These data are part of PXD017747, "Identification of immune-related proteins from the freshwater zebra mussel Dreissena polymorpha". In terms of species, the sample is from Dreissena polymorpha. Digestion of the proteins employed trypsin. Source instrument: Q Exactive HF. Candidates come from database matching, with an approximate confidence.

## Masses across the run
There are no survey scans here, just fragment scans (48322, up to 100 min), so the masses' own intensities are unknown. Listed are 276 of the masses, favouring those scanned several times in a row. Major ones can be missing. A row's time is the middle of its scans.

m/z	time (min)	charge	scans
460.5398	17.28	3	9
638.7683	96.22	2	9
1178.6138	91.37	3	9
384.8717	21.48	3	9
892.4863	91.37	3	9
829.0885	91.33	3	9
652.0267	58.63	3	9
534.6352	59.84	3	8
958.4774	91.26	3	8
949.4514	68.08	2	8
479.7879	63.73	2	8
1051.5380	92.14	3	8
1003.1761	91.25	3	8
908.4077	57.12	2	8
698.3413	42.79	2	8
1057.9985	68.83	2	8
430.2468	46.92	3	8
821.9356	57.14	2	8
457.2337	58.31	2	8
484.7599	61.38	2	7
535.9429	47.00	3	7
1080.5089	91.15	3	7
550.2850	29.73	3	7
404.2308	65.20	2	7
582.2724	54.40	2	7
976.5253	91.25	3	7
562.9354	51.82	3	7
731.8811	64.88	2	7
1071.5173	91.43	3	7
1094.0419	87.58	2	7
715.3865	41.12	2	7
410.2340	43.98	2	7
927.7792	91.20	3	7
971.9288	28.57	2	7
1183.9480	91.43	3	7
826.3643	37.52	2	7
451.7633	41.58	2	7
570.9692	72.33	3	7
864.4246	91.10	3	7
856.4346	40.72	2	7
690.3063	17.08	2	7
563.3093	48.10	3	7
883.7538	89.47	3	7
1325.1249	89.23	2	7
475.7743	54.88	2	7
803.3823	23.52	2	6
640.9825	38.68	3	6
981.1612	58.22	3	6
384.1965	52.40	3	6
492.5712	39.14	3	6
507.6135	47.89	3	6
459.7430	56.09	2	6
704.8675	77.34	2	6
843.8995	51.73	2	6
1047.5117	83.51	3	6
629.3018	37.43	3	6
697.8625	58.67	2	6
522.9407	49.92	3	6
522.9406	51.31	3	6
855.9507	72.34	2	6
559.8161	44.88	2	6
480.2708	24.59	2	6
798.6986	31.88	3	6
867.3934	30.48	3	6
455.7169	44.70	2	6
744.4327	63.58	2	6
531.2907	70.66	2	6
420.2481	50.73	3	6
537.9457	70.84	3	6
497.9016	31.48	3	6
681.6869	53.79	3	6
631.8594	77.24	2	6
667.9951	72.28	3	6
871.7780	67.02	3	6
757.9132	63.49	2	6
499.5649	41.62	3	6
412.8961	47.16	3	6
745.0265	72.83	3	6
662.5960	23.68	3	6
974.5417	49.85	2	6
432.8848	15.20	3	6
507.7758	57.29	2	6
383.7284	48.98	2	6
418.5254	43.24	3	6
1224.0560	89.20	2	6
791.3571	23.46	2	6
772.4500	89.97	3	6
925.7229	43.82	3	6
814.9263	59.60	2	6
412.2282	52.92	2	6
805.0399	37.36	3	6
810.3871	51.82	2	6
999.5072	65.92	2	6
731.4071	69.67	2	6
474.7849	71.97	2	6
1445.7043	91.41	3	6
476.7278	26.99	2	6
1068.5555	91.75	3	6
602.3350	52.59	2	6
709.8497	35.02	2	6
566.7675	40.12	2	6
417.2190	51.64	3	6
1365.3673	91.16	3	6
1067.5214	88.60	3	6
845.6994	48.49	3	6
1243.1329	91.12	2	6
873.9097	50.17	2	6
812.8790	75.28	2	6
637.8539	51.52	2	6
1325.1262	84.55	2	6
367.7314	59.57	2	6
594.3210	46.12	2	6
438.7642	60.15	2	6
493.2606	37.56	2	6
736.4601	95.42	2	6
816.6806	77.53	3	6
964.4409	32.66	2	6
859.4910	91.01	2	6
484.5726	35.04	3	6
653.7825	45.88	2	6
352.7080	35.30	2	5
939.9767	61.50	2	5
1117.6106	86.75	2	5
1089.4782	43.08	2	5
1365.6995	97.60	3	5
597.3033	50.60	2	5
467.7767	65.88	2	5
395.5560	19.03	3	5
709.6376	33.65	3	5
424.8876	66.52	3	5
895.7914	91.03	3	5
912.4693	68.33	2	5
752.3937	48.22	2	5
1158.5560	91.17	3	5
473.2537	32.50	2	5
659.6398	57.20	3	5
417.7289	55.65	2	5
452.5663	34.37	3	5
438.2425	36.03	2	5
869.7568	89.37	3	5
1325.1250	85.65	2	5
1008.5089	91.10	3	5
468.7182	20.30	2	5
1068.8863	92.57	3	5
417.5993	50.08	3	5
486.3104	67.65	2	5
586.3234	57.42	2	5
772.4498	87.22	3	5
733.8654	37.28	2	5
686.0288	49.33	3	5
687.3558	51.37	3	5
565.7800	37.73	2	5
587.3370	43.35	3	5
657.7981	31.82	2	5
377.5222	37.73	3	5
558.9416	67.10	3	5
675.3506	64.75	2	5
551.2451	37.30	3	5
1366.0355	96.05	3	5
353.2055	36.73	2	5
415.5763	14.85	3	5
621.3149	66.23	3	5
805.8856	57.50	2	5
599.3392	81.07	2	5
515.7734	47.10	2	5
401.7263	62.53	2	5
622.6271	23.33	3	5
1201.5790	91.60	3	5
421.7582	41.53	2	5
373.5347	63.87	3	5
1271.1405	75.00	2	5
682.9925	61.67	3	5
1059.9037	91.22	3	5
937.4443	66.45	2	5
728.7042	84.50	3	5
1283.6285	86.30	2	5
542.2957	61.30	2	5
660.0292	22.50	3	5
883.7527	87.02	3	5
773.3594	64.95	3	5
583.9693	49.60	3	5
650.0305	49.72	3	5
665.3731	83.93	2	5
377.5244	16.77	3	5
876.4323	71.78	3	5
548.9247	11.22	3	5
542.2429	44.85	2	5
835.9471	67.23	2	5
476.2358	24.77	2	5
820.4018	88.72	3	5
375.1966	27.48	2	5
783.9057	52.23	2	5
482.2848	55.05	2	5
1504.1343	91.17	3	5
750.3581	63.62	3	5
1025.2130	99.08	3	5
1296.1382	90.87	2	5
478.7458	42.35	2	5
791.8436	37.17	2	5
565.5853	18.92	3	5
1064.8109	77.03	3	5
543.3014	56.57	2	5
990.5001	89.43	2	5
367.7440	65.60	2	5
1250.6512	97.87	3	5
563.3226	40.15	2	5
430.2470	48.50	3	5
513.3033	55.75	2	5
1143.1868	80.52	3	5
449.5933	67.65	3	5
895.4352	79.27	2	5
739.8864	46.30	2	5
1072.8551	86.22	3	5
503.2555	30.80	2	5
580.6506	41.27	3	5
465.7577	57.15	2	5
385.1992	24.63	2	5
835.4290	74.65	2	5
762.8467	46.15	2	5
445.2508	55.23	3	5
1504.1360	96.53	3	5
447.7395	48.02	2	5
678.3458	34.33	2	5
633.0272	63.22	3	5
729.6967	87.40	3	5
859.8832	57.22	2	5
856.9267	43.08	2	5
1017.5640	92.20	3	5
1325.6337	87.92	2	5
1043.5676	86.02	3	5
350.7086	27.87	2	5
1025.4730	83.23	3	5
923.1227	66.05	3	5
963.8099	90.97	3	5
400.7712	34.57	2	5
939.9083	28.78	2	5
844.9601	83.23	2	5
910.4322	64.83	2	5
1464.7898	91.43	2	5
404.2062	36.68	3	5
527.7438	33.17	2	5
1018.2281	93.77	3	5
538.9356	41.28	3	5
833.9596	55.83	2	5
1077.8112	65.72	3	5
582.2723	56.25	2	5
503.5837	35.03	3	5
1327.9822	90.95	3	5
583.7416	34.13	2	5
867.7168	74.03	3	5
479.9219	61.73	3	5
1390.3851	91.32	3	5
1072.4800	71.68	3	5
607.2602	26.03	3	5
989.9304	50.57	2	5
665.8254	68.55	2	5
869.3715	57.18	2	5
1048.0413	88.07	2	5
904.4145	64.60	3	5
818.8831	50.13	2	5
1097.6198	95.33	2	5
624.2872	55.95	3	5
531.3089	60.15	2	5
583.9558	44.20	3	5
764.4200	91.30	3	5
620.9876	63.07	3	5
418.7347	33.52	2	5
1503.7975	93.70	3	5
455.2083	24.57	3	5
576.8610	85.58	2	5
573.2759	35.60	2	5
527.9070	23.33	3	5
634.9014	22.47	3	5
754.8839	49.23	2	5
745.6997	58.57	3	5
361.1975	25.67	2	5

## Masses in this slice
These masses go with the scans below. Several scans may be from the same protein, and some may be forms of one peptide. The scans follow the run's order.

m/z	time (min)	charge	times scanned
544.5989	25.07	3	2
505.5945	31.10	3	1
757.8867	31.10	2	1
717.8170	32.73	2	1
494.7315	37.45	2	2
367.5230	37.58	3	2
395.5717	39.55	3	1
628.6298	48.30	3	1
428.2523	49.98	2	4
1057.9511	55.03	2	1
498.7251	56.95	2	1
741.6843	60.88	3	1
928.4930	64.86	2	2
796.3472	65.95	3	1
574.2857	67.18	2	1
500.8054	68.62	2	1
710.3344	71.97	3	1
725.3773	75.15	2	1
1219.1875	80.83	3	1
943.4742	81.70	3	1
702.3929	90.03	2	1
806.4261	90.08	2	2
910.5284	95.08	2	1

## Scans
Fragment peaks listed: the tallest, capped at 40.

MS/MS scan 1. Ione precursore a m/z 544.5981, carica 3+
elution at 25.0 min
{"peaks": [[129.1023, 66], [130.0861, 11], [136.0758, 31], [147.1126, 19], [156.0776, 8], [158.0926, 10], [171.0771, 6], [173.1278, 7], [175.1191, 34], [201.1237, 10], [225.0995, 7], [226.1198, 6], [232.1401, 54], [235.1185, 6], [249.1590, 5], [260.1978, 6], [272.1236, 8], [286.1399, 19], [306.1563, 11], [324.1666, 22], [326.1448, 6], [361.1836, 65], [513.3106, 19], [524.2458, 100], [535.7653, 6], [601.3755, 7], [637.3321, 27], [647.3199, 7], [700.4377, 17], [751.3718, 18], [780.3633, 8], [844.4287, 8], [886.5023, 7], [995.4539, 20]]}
Annotation: [(175.12, "y1 +R"), (232.14, "y2 +G"), (361.18, "y3 +E"), (524.25, "y4 +Y"), (637.33, "y5 +I"), (751.37, "y6 +N"), (324.17, "b3 +VSH"), (780.36, "b8"), (995.45, "b10 +TN"), (158.09, "y1-NH3"), (306.16, "b3-H2O"), (225.10, "internal SH"), (235.12, "internal HP"), (286.14, "internal PTS"), (136.08, "imm. Y")]
Best hit: VSHPTSGNTNIYEGR
Assignment confidence: 99%
Source protein: Uncharacterized protein (DPMN_089306, A0A9D4KVQ6)

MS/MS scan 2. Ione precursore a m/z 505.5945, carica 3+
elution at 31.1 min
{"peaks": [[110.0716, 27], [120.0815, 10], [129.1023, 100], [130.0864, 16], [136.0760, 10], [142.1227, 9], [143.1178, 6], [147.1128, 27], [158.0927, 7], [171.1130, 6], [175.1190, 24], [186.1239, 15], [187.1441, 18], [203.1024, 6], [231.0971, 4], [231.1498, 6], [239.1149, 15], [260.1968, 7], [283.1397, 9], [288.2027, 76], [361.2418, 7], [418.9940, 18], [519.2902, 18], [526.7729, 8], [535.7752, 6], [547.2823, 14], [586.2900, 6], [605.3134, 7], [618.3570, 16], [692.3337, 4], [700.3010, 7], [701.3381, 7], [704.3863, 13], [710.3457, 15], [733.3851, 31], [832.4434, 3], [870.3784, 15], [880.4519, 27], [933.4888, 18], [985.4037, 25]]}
Annotation: [(147.11, "y1 +K"), (260.20, "y2 +L"), (361.24, "y3 +T"), (605.31, "y5 +ED"), (704.39, "y6 +V"), (832.44, "y7 +Q"), (933.49, "y8 +T"), (535.78, "y9(2+) +H"), (586.29, "y10(2+) +T"), (701.34, "y12(2+) +TE"), (129.10, "y1-H2O"), (130.09, "y1-NH3"), (526.77, "y9-H2O(2+)"), (692.33, "y12-H2O(2+)"), (187.14, "a2"), (110.07, "imm. H")]
Best hit: ITETHTQVEDTLK
Assignment confidence: 75%
Competing matches: none of these (25%)

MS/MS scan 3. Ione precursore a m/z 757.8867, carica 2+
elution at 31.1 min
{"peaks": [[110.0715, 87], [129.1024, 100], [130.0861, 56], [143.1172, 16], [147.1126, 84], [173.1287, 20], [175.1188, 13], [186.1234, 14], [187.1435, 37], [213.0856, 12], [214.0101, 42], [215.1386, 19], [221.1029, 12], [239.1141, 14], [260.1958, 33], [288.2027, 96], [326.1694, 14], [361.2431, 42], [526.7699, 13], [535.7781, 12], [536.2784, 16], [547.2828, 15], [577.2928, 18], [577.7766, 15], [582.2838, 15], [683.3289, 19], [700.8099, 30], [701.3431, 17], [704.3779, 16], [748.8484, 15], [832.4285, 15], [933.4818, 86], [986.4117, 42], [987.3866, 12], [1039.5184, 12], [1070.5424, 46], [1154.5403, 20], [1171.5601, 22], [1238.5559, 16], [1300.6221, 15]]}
Annotation: [(147.11, "y1 +K"), (260.20, "y2 +L"), (361.24, "y3 +T"), (704.38, "y6 +VED"), (832.43, "y7 +Q"), (933.48, "y8 +T"), (1070.54, "y9 +H"), (535.78, "y9(2+)"), (1300.62, "y11 +ET"), (701.34, "y12(2+) +T"), (215.14, "b2 +IT"), (582.28, "b5 +ETH"), (683.33, "b6 +T"), (1039.52, "b9 +QVE"), (1154.54, "b10 +D"), (577.78, "b10(2+)"), (129.10, "y1-H2O"), (130.09, "y1-NH3"), (526.77, "y9-H2O(2+)"), (577.29, "y10-H2O(2+)"), (326.17, "b3-H2O"), (1238.56, "b11-NH3"), (187.14, "a2"), (221.10, "internal TH-H2O"), (239.11, "internal TH"), (110.07, "imm. H")]
Best hit: ITETHTQVEDTLK
Assignment confidence: 75%
Competing matches: none of these (25%)

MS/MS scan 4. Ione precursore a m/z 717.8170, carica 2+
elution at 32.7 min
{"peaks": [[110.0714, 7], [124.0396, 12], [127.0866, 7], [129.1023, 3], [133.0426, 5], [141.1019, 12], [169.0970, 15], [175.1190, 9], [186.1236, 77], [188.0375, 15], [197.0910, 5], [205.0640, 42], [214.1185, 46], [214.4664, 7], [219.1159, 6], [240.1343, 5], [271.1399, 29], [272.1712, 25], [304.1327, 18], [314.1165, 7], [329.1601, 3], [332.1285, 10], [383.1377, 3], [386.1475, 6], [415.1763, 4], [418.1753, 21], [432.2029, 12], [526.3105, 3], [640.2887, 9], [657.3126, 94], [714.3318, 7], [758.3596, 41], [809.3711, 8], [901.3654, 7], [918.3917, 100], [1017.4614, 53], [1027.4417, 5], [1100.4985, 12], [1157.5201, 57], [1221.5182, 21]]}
Annotation: [(175.12, "y1 +R"), (272.17, "y2 +P"), (432.20, "y3 +C(cam)"), (657.31, "y5 +PQ"), (758.36, "y6 +T"), (918.39, "y7 +C(cam)"), (1017.46, "y8 +V"), (1221.52, "y10 +GM(ox)"), (214.12, "b2 +NV"), (271.14, "b3 +G"), (418.18, "b4 +M(ox)"), (415.18, "y3-NH3"), (640.29, "y5-NH3"), (901.37, "y7-NH3"), (1100.50, "y9-CH4SO"), (1157.52, "y10-CH4SO"), (197.09, "b2-NH3"), (186.12, "a2"), (205.06, "internal GM(ox)"), (304.13, "internal VGM(ox)"), (386.15, "internal PQC(cam)"), (133.04, "imm. C(cam)")]
Best hit: NVGM(ox)VC(cam)TPQC(cam)PR
Assignment confidence: 99%
Source protein: Uncharacterized protein (DPMN_091825, A0A9D4L074)

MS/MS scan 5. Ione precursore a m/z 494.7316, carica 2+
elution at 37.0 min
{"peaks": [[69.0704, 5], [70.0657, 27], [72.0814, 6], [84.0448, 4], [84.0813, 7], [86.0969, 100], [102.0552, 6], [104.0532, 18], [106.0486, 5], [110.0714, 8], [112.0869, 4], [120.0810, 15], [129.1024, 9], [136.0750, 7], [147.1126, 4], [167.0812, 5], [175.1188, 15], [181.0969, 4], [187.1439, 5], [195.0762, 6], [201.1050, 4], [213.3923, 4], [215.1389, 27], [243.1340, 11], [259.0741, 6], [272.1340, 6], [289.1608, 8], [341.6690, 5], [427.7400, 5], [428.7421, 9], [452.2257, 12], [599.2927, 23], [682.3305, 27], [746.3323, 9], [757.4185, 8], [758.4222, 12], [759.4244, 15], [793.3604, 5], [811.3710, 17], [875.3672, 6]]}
Annotation: [(175.12, "y1 +R"), (289.16, "y2 +N"), (452.23, "y3 +Y"), (599.29, "y4 +F"), (746.33, "y5 +M(ox)"), (875.37, "y6 +E"), (243.13, "b2 +IE"), (272.13, "y2-NH3"), (682.33, "y5-CH4SO"), (811.37, "y6-CH4SO"), (215.14, "a2"), (84.04, "imm. E-H2O"), (86.10, "imm. L/I"), (102.06, "imm. E"), (104.05, "imm. M"), (112.09, "imm. R-NH3"), (120.08, "imm. F"), (136.08, "imm. Y")]
Best hit: IEM(ox)FYNR
Assignment confidence: 99%
Source protein: Uncharacterized protein (DPMN_187128, A0A9D4DMR7)

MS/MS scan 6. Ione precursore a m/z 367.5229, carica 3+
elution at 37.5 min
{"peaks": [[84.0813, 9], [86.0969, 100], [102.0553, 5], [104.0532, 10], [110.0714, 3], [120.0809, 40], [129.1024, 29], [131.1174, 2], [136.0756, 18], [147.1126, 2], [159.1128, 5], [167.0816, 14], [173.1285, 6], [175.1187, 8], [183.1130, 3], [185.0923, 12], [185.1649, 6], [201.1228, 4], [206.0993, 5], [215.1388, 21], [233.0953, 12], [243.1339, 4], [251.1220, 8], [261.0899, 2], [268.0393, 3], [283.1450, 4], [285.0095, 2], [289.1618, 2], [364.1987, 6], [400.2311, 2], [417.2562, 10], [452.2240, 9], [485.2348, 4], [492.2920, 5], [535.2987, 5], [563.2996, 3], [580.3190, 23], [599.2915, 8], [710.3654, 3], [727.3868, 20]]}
Annotation: [(147.11, "y1 +K"), (417.26, "y3 +NR"), (580.32, "y4 +Y"), (727.39, "y5 +F"), (364.20, "y5(2+)"), (243.13, "b2 +IE"), (129.10, "y1-H2O"), (400.23, "y3-NH3"), (710.37, "y5-NH3"), (485.23, "y7-H2O(2+)"), (215.14, "a2"), (233.10, "internal EM-CO"), (261.09, "internal EM"), (84.08, "imm. K-NH3"), (86.10, "imm. L/I"), (102.06, "imm. E"), (104.05, "imm. M"), (120.08, "imm. F"), (136.08, "imm. Y")]
Best hit: IEMFYNRK
Assignment confidence: 99%
Source protein: Uncharacterized protein (DPMN_187128, A0A9D4DMR7)

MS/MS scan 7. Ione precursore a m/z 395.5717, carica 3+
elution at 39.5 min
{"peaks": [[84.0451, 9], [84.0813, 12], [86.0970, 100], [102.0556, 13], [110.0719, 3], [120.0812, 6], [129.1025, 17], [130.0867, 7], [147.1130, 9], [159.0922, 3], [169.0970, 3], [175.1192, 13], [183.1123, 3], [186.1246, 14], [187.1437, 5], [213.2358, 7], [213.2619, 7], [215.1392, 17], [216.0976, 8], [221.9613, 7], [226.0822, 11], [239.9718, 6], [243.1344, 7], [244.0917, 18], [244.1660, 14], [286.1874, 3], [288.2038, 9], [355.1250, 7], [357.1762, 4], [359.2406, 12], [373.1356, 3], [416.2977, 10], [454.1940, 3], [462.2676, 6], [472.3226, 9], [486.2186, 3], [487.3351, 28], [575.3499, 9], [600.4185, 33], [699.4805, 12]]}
Annotation: [(147.11, "y1 +K"), (416.30, "y3 +IR"), (487.34, "y4 +A"), (600.42, "y5 +L"), (699.48, "y6 +V"), (243.13, "b2 +LE"), (357.18, "b3 +N"), (486.22, "b4 +E"), (129.10, "y1-H2O"), (130.09, "y1-NH3"), (286.19, "y2-NH3"), (215.14, "a2"), (216.10, "internal EN-CO"), (226.08, "internal EN-H2O"), (244.09, "internal EN"), (355.13, "internal ENE-H2O"), (373.14, "internal ENE"), (84.05, "imm. E-H2O"), (84.08, "imm. K-NH3"), (86.10, "imm. L/I"), (102.06, "imm. E")]
Best hit: LENEVLAIRK
Assignment confidence: 99%
Source protein: Fibrinogen C-terminal domain-containing protein (DPMN_145593, A0A9D4F710)

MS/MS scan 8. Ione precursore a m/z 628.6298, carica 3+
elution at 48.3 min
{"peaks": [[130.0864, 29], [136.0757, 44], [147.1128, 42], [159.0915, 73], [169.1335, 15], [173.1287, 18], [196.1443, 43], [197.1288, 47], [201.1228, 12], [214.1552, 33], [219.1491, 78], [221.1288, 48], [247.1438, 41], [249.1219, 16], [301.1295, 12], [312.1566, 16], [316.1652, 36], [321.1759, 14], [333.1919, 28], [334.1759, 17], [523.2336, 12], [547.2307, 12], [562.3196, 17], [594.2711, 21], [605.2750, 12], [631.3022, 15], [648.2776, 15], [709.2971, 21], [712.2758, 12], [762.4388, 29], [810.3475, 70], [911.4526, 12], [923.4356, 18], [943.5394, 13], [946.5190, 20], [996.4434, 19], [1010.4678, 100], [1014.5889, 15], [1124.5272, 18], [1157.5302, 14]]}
Annotation: [(147.11, "y1 +K"), (333.19, "y2 +W"), (996.44, "y9"), (1124.53, "y10 +K"), (631.30, "y11(2+) +H"), (130.09, "y1-NH3"), (316.17, "y2-NH3"), (312.16, "b3-NH3"), (605.28, "b5-H2O"), (214.16, "a2"), (136.08, "imm. Y"), (159.09, "imm. W")]
Best hit: QISMYHKDDGSFAAWK
Assignment confidence: 90%
Source protein: Uncharacterized protein (DPMN_187128, A0A9D4DMR7)

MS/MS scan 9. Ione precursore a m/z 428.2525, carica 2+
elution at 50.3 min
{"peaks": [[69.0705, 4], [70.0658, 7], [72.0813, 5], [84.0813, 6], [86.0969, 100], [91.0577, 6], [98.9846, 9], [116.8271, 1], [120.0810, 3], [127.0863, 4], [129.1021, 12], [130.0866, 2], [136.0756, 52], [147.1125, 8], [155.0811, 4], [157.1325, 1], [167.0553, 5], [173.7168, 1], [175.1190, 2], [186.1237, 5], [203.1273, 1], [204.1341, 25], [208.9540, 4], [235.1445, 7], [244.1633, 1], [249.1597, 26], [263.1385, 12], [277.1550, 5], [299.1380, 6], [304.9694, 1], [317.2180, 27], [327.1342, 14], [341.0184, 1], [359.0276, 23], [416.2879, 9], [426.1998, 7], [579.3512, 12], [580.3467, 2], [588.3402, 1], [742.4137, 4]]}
Annotation: [(147.11, "y1 +K"), (204.13, "y2 +G"), (317.22, "y3 +I"), (416.29, "y4 +V"), (579.35, "y5 +Y"), (742.41, "y6 +Y"), (277.16, "b2 +IY"), (129.10, "y1-H2O"), (130.09, "y1-NH3"), (186.12, "y2-H2O"), (249.16, "a2"), (235.14, "internal YV-CO"), (263.14, "internal YV"), (299.14, "internal YY-CO"), (327.13, "internal YY"), (426.20, "internal YYV"), (72.08, "imm. V"), (84.08, "imm. K-NH3"), (86.10, "imm. L/I"), (136.08, "imm. Y")]
Best hit: IYYVIGK
Assignment confidence: 99%
Source protein: Uncharacterized protein (DPMN_187128, A0A9D4DMR7)

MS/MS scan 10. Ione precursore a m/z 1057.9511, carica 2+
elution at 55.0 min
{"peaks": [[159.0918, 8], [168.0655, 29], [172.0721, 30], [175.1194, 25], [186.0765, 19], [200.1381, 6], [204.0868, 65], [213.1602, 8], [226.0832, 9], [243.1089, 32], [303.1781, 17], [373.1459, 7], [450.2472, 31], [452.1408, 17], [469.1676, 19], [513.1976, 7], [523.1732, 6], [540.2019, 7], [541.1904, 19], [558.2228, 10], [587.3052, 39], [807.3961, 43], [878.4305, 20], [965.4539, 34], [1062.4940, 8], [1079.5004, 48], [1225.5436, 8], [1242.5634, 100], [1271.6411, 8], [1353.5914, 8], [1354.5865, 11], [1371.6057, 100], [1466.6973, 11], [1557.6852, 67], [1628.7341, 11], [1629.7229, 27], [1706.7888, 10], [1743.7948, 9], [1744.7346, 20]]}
Annotation: none made
Best hit: not identified

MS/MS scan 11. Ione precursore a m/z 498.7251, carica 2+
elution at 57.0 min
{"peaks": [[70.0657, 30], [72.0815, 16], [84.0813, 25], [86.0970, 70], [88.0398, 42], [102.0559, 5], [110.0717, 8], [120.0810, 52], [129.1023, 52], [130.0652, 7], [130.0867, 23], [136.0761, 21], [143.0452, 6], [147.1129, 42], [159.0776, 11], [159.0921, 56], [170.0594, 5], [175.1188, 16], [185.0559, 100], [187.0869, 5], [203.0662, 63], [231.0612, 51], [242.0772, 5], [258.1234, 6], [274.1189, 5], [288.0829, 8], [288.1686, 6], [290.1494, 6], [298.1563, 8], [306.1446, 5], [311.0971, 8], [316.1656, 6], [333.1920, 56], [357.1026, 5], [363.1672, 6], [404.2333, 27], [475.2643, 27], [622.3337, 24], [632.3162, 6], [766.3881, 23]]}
Annotation: [(147.11, "y1 +K"), (333.19, "y2 +W"), (404.23, "y3 +A"), (475.26, "y4 +A"), (622.33, "y5 +F"), (766.39, "y7 +GS"), (231.06, "b2 +DD"), (288.08, "b3 +G"), (129.10, "y1-H2O"), (130.09, "y1-NH3"), (316.17, "y2-NH3"), (357.10, "b4-H2O"), (88.04, "a1"), (203.07, "a2"), (258.12, "internal AW"), (290.15, "internal FAA"), (306.14, "internal SFA"), (363.17, "internal GSFA"), (84.08, "imm. K-NH3"), (120.08, "imm. F"), (159.09, "imm. W")]
Best hit: DDGSFAAWK
Assignment confidence: 99%
Source protein: Uncharacterized protein (DPMN_187128, A0A9D4DMR7)

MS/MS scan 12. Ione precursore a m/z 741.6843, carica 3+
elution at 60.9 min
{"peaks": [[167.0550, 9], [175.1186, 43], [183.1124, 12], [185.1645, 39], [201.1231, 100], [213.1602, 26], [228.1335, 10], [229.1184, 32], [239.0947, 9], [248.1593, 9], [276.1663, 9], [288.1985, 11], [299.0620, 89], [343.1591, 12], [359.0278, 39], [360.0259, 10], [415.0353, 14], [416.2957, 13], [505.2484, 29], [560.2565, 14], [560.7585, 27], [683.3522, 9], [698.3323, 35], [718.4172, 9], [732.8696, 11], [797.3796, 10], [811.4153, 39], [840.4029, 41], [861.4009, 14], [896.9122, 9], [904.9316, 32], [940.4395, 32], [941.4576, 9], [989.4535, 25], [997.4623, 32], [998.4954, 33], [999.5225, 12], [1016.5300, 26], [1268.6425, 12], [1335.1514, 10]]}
Annotation: [(175.12, "y1 +R"), (840.40, "y14(2+)"), (904.93, "y15(2+) +E"), (940.44, "y16(2+) +A"), (997.46, "y17(2+) +N"), (229.12, "b2 +DL"), (343.16, "b3 +N"), (201.12, "a2")]
Best hit: DLNAESELC(cam)REDINTLSSR with an M+1 precursor
Assignment confidence: 90%
Source protein: Fibrinogen C-terminal domain-containing protein (DPMN_145593, A0A9D4F710)

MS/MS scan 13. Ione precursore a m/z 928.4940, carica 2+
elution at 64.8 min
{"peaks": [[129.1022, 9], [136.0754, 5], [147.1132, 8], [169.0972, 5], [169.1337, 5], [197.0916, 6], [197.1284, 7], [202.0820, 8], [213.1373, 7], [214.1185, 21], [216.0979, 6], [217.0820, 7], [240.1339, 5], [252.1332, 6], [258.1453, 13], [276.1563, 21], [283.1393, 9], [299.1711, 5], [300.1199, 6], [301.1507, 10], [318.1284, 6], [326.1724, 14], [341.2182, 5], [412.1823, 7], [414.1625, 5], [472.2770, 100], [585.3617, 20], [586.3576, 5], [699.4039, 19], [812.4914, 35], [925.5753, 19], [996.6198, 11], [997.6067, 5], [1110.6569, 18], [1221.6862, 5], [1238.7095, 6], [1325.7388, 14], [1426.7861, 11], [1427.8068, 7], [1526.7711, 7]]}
Annotation: none made
Best hit: unknown

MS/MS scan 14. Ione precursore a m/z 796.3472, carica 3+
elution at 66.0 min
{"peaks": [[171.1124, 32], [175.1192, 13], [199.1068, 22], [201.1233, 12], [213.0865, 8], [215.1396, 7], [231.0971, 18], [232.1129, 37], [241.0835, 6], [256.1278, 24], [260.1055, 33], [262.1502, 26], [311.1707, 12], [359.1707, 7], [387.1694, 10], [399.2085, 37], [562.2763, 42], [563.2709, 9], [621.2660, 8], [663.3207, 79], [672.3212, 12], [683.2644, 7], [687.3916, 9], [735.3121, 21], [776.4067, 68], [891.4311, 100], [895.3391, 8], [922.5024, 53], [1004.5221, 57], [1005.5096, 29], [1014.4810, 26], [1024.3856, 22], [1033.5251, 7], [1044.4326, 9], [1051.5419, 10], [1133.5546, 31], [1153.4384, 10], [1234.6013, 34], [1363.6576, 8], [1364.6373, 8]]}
Annotation: [(175.12, "y1 +R"), (262.15, "y2 +S"), (399.21, "y3 +H"), (562.28, "y4 +Y"), (663.32, "y5 +T"), (776.41, "y6 +L"), (891.43, "y7 +D"), (1004.52, "y8 +L"), (1133.55, "y9 +E"), (1234.60, "y10 +T"), (1363.66, "y11 +E"), (199.11, "b2 +TP"), (256.13, "b3 +G"), (387.17, "b4 +M"), (621.27, "b6 +SF"), (735.31, "b7 +N"), (895.34, "b8 +C(cam)"), (1024.39, "b9 +E"), (1153.44, "b10 +E"), (171.11, "a2"), (213.09, "internal ET-H2O"), (215.14, "internal LT"), (231.10, "internal ET")]
Best hit: TPGMSFNC(cam)EETELDLTYHSR
Assignment confidence: 98%
Source protein: Glucose-6-phosphate 1-dehydrogenase (DPMN_018013, A0A9D4NGH1)

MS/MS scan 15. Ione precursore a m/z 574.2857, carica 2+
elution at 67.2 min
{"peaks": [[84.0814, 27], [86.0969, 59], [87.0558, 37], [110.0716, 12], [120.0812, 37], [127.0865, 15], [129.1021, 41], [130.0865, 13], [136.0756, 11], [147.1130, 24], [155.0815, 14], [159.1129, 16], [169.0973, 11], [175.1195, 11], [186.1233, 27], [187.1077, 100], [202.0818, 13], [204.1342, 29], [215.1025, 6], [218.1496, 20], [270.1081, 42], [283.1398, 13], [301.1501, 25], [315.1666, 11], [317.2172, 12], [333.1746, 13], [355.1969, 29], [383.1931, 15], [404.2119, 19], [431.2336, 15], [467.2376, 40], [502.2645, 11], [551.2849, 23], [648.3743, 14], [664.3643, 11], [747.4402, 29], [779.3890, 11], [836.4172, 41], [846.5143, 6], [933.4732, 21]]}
Annotation: [(147.11, "y1 +K"), (204.13, "y2 +G"), (333.17, "y3 +E"), (404.21, "y4 +A"), (551.28, "y5 +F"), (664.36, "y6 +I"), (779.39, "y7 +D"), (836.42, "y8 +G"), (933.47, "y9 +P"), (467.24, "y9(2+)"), (215.10, "b2 +DV"), (129.10, "y1-H2O"), (130.09, "y1-NH3"), (186.12, "y2-H2O"), (315.17, "y3-H2O"), (187.11, "a2"), (127.09, "internal PG-CO"), (155.08, "internal PG"), (270.11, "internal PGD"), (383.19, "internal PGDI"), (84.08, "imm. K-NH3"), (86.10, "imm. L/I"), (120.08, "imm. F")]
Best hit: DVPGDIFAEGK
Assignment confidence: 99%
Source protein: Glucose-6-phosphate 1-dehydrogenase (DPMN_018013, A0A9D4NGH1)

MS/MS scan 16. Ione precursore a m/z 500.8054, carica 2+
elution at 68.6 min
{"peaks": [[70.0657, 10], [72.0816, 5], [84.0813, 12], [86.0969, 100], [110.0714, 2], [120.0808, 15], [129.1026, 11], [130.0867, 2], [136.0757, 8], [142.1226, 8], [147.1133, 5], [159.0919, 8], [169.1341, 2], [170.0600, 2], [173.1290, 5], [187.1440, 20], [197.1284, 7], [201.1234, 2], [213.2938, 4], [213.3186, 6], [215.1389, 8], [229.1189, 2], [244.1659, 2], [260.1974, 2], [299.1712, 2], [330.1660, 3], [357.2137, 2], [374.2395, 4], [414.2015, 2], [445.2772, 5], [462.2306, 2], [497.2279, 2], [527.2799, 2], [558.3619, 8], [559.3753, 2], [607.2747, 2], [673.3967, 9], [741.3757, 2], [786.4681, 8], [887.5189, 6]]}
Annotation: [(147.11, "y1 +K"), (260.20, "y2 +L"), (374.24, "y3 +N"), (445.28, "y4 +A"), (558.36, "y5 +I"), (786.47, "y7 +LD"), (887.52, "y8 +T"), (215.14, "b2 +IT"), (129.10, "y1-H2O"), (130.09, "y1-NH3"), (357.21, "y3-NH3"), (197.13, "b2-H2O"), (187.14, "a2"), (201.12, "internal LD-CO"), (229.12, "internal LD"), (299.17, "internal IAN"), (330.17, "internal TLD"), (414.20, "internal DIAN"), (84.08, "imm. K-NH3"), (86.10, "imm. L/I")]
Best hit: ITLDIANLK
Assignment confidence: 98%
Source protein: Fibrinogen C-terminal domain-containing protein (DPMN_145593, A0A9D4F710)

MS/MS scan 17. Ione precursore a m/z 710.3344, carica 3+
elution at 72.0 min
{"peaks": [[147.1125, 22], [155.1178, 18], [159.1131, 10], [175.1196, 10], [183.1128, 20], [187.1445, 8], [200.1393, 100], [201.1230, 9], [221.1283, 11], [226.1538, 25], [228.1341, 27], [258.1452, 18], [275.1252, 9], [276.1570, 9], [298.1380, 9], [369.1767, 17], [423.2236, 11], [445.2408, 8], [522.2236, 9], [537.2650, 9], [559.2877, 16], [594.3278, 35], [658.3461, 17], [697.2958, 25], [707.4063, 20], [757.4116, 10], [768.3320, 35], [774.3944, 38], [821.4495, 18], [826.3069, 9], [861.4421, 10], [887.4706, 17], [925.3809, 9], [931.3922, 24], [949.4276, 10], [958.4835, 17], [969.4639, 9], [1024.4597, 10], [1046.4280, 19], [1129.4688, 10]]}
Annotation: [(147.11, "y1 +K"), (276.16, "y2 +E"), (423.22, "y3 +F"), (537.27, "y4 +N"), (697.30, "y5 +C(cam)"), (768.33, "y6 +A"), (931.39, "y7 +Y"), (1046.43, "y8 +D"), (228.13, "b2 +NL"), (258.15, "y2-H2O"), (821.45, "b8-H2O"), (200.14, "a2"), (226.15, "internal KP")]
Best hit: NLTKPVDALMDYAC(cam)NFEK
Assignment confidence: 90%
Source protein: Uncharacterized protein (DPMN_187128, A0A9D4DMR7)

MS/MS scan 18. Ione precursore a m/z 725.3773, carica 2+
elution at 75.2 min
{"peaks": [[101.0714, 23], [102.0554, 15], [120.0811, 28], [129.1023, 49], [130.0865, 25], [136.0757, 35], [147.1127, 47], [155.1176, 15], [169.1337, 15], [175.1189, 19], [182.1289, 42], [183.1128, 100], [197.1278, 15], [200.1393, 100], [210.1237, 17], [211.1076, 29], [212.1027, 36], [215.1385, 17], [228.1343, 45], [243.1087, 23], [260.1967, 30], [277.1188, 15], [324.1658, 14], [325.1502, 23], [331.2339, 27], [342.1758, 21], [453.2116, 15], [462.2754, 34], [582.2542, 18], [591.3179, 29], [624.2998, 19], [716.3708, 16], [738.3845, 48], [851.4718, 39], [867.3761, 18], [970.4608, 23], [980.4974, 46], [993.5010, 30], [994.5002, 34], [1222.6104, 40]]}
Annotation: [(147.11, "y1 +K"), (260.20, "y2 +L"), (331.23, "y3 +A"), (462.28, "y4 +M"), (591.32, "y5 +E"), (738.38, "y6 +F"), (851.47, "y7 +L"), (1222.61, "y10 +NQE"), (228.13, "b2 +QV"), (342.18, "b3 +N"), (129.10, "y1-H2O"), (130.09, "y1-NH3"), (210.12, "b2-H2O"), (211.11, "b2-NH3"), (324.17, "b3-H2O"), (325.15, "b3-NH3"), (453.21, "b4-NH3"), (582.25, "b5-NH3"), (970.46, "b8-H2O"), (101.07, "a1"), (200.14, "a2"), (716.37, "parent-H2O(2+)"), (243.11, "internal NQ"), (277.12, "internal FE"), (102.06, "imm. E"), (120.08, "imm. F")]
Best hit: QVNQELFEMALK
Assignment confidence: 99%
Source protein: Uncharacterized protein (DPMN_187128, A0A9D4DMR7)

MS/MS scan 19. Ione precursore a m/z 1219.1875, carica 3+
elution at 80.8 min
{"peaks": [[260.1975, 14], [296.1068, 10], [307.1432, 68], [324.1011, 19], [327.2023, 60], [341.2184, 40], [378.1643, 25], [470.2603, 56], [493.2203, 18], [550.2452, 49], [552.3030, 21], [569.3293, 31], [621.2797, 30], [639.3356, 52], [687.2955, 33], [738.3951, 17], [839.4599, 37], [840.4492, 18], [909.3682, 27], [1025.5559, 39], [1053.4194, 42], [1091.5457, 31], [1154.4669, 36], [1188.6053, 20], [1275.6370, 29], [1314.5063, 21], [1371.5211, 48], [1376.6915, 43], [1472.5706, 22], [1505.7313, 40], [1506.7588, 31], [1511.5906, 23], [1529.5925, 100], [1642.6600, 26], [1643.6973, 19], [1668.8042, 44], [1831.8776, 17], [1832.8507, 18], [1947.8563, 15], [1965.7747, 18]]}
Annotation: [(307.14, "y2 +C(cam)K"), (493.22, "y3 +W"), (550.25, "y4 +G"), (621.28, "y5 +A"), (909.37, "y7 +C(cam)Q"), (1053.42, "y9 +GS"), (1154.47, "y10 +T"), (1314.51, "y11 +C(cam)"), (1371.52, "y12 +G"), (1472.57, "y13 +T"), (1529.59, "y14 +G"), (1642.66, "y15 +I"), (341.22, "b3 +NIL"), (470.26, "b4 +E"), (569.33, "b5 +V"), (1511.59, "y14-H2O"), (552.30, "b5-NH3"), (639.34, "b6-NH3")]
Best hit: NILEVSC(cam)PM(ox)GC(cam)LQSVC(cam)FIGTGC(cam)TGSC(cam)QAGWC(cam)K with an M+2 precursor
Assignment confidence: 85%
Competing matches: none of these (15%)
Source protein: Uncharacterized protein (DPMN_091825, A0A9D4L074)

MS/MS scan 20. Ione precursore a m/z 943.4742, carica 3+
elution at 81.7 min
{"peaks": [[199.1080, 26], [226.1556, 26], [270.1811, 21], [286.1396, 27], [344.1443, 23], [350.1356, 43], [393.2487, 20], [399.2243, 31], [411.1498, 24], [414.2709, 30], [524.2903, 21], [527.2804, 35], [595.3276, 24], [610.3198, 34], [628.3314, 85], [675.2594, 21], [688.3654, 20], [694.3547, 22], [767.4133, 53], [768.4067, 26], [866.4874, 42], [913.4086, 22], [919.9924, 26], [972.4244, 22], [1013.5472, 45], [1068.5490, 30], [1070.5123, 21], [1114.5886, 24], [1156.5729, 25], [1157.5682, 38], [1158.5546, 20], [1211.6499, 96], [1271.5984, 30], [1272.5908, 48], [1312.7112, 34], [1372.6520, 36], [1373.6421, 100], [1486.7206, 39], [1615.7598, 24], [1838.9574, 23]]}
Annotation: [(393.25, "y3 +FVK"), (524.29, "y4 +M"), (595.33, "y5 +A"), (767.41, "y7 +TA"), (866.49, "y8 +V"), (1013.55, "y9 +F"), (1114.59, "y10 +T"), (1211.65, "y11 +P"), (1312.71, "y12 +T"), (1838.96, "y17"), (919.99, "y17(2+)"), (350.14, "b3 +EGY"), (675.26, "b6-H2O"), (972.42, "b9-H2O"), (344.14, "internal LDD"), (399.22, "internal VTPT"), (527.28, "internal PKDSV"), (628.33, "internal PKDSVT")]
Best hit: EGYLDDPTVPKDSVTPTFVTAAMFVK
Assignment confidence: 90%
Source protein: Glucose-6-phosphate 1-dehydrogenase (DPMN_018013, A0A9D4NGH1)

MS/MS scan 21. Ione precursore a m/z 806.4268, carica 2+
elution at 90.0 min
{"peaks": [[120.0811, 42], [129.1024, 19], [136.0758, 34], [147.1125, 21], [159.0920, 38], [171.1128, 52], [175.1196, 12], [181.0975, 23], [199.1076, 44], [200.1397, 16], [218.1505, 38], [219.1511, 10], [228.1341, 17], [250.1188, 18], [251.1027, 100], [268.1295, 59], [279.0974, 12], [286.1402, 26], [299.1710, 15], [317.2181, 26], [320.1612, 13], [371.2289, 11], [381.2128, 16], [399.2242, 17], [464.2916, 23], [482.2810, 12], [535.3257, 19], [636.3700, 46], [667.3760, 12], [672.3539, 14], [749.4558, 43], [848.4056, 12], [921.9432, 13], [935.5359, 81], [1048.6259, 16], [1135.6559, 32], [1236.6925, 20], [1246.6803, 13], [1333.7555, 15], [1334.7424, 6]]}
Annotation: [(147.11, "y1 +K"), (218.15, "y2 +A"), (317.22, "y3 +V"), (464.29, "y4 +F"), (535.33, "y5 +A"), (636.37, "y6 +T"), (749.46, "y7 +L"), (935.54, "y8 +W"), (1048.63, "y9 +L"), (1135.66, "y10 +S"), (1236.69, "y11 +T"), (1333.76, "y12 +P"), (667.38, "y12(2+)"), (279.10, "b2 +N(deam)Y"), (129.10, "y1-H2O"), (200.14, "y2-H2O"), (251.10, "a2"), (171.11, "internal VA"), (181.10, "internal PT-H2O"), (199.11, "internal PT"), (268.13, "internal PTS-H2O"), (286.14, "internal PTS"), (320.16, "internal TAF"), (399.22, "internal PTSL"), (120.08, "imm. F"), (136.08, "imm. Y"), (159.09, "imm. W"), (219.15, "y2 isotope")]
Best hit: N(deam)YPTSLWLTAFVAK
Assignment confidence: 90%
Source protein: Uncharacterized protein (DPMN_187128, A0A9D4DMR7)

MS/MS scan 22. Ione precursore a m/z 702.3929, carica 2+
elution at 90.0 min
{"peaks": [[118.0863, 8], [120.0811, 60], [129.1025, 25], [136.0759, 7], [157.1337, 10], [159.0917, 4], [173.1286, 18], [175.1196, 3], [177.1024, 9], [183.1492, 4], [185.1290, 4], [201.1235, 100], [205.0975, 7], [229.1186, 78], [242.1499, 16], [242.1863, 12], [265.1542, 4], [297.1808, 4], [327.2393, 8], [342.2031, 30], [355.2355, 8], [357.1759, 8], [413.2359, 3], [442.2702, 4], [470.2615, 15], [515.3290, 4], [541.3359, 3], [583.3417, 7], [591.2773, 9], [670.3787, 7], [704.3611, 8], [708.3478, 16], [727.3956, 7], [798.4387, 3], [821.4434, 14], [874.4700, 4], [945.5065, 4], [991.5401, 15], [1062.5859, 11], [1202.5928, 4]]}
Annotation: [(118.09, "y1 +V"), (265.15, "y2 +F"), (708.35, "y6"), (821.44, "y7 +L"), (991.54, "y9 +GI"), (1062.59, "y10 +A"), (229.12, "b2 +DI"), (342.20, "b3 +L"), (413.24, "b4 +A"), (470.26, "b5 +G"), (583.34, "b6 +I"), (201.12, "a2"), (157.13, "internal LA-CO"), (177.10, "internal GF-CO"), (185.13, "internal LA"), (205.10, "internal GF"), (242.15, "internal LAG"), (242.19, "internal LK"), (355.24, "internal ILAG"), (120.08, "imm. F")]
Best hit: DILAGILKEEGFV
Assignment confidence: 99%
Source protein: 4-hydroxy-2-oxoglutarate aldolase, mitochondrial (DPMN_167859, A0A9D4F269)

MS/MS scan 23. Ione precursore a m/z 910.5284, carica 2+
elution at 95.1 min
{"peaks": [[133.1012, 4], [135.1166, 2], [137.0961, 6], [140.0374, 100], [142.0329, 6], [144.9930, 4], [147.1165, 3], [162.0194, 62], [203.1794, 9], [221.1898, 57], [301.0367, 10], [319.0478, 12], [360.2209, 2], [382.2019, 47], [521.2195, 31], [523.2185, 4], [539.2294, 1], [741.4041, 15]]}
Annotation: none made
Best hit: no reliable match

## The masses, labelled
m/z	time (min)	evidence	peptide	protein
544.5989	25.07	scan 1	VSHPTSGNTNIYEGR	Uncharacterized protein (A0A9D4KVQ6)
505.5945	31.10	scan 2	ITETHTQVEDTLK (uncertain)	-
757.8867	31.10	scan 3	ITETHTQVEDTLK (uncertain)	-
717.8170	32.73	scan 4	NVGM(ox)VC(cam)TPQC(cam)PR	Uncharacterized protein (A0A9D4L074)
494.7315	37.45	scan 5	IEM(ox)FYNR	Uncharacterized protein (A0A9D4DMR7)
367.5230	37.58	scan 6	IEMFYNRK	Uncharacterized protein (A0A9D4DMR7)
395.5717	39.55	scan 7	LENEVLAIRK	Fibrinogen C-terminal domain-containing protein (A0A9D4F710)
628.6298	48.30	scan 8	QISMYHKDDGSFAAWK	Uncharacterized protein (A0A9D4DMR7)
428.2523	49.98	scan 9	IYYVIGK	Uncharacterized protein (A0A9D4DMR7)
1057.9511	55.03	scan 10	unassigned	-
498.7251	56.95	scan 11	DDGSFAAWK	Uncharacterized protein (A0A9D4DMR7)
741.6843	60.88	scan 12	DLNAESELC(cam)REDINTLSSR with an M+1 precursor	Fibrinogen C-terminal domain-containing protein (A0A9D4F710)
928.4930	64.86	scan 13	unassigned	-
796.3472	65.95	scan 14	TPGMSFNC(cam)EETELDLTYHSR	Glucose-6-phosphate 1-dehydrogenase (A0A9D4NGH1)
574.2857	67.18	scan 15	DVPGDIFAEGK	Glucose-6-phosphate 1-dehydrogenase (A0A9D4NGH1)
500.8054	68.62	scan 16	ITLDIANLK	Fibrinogen C-terminal domain-containing protein (A0A9D4F710)
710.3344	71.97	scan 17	NLTKPVDALMDYAC(cam)NFEK	Uncharacterized protein (A0A9D4DMR7)
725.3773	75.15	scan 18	QVNQELFEMALK	Uncharacterized protein (A0A9D4DMR7)
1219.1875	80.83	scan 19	NILEVSC(cam)PM(ox)GC(cam)LQSVC(cam)FIGTGC(cam)TGSC(cam)QAGWC(cam)K with an M+2 precursor	Uncharacterized protein (A0A9D4L074)
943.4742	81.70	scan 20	EGYLDDPTVPKDSVTPTFVTAAMFVK	Glucose-6-phosphate 1-dehydrogenase (A0A9D4NGH1)
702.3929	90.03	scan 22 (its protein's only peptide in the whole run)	DILAGILKEEGFV	4-hydroxy-2-oxoglutarate aldolase, mitochondrial (A0A9D4F269) (rests on one peptide)
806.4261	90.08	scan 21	N(deam)YPTSLWLTAFVAK	Uncharacterized protein (A0A9D4DMR7)
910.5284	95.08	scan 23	unassigned	-

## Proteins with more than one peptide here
- Scans 4 and 19: 2 peptides of Uncharacterized protein (DPMN_091825, A0A9D4L074). These scans cover residues 23-54 and 60-71 of its 86 residues.
- Scans 5, 6, 8, 9, 11, 17, 18 and 21: 8 peptides of Uncharacterized protein (DPMN_187128, A0A9D4DMR7). These scans cover residues 286-315, 581-588, 799-810, 821-838 and 900-906 of its 957 residues.
- Scans 7, 12 and 16: 3 peptides of Fibrinogen C-terminal domain-containing protein (DPMN_145593, A0A9D4F710). These scans cover residues 67-95 and 384-392 of its 609 residues.
- Scans 14, 15 and 20: 3 peptides of Glucose-6-phosphate 1-dehydrogenase (DPMN_018013, A0A9D4NGH1). These scans cover residues 329-354, 384-394 and 418-437 of its 525 residues.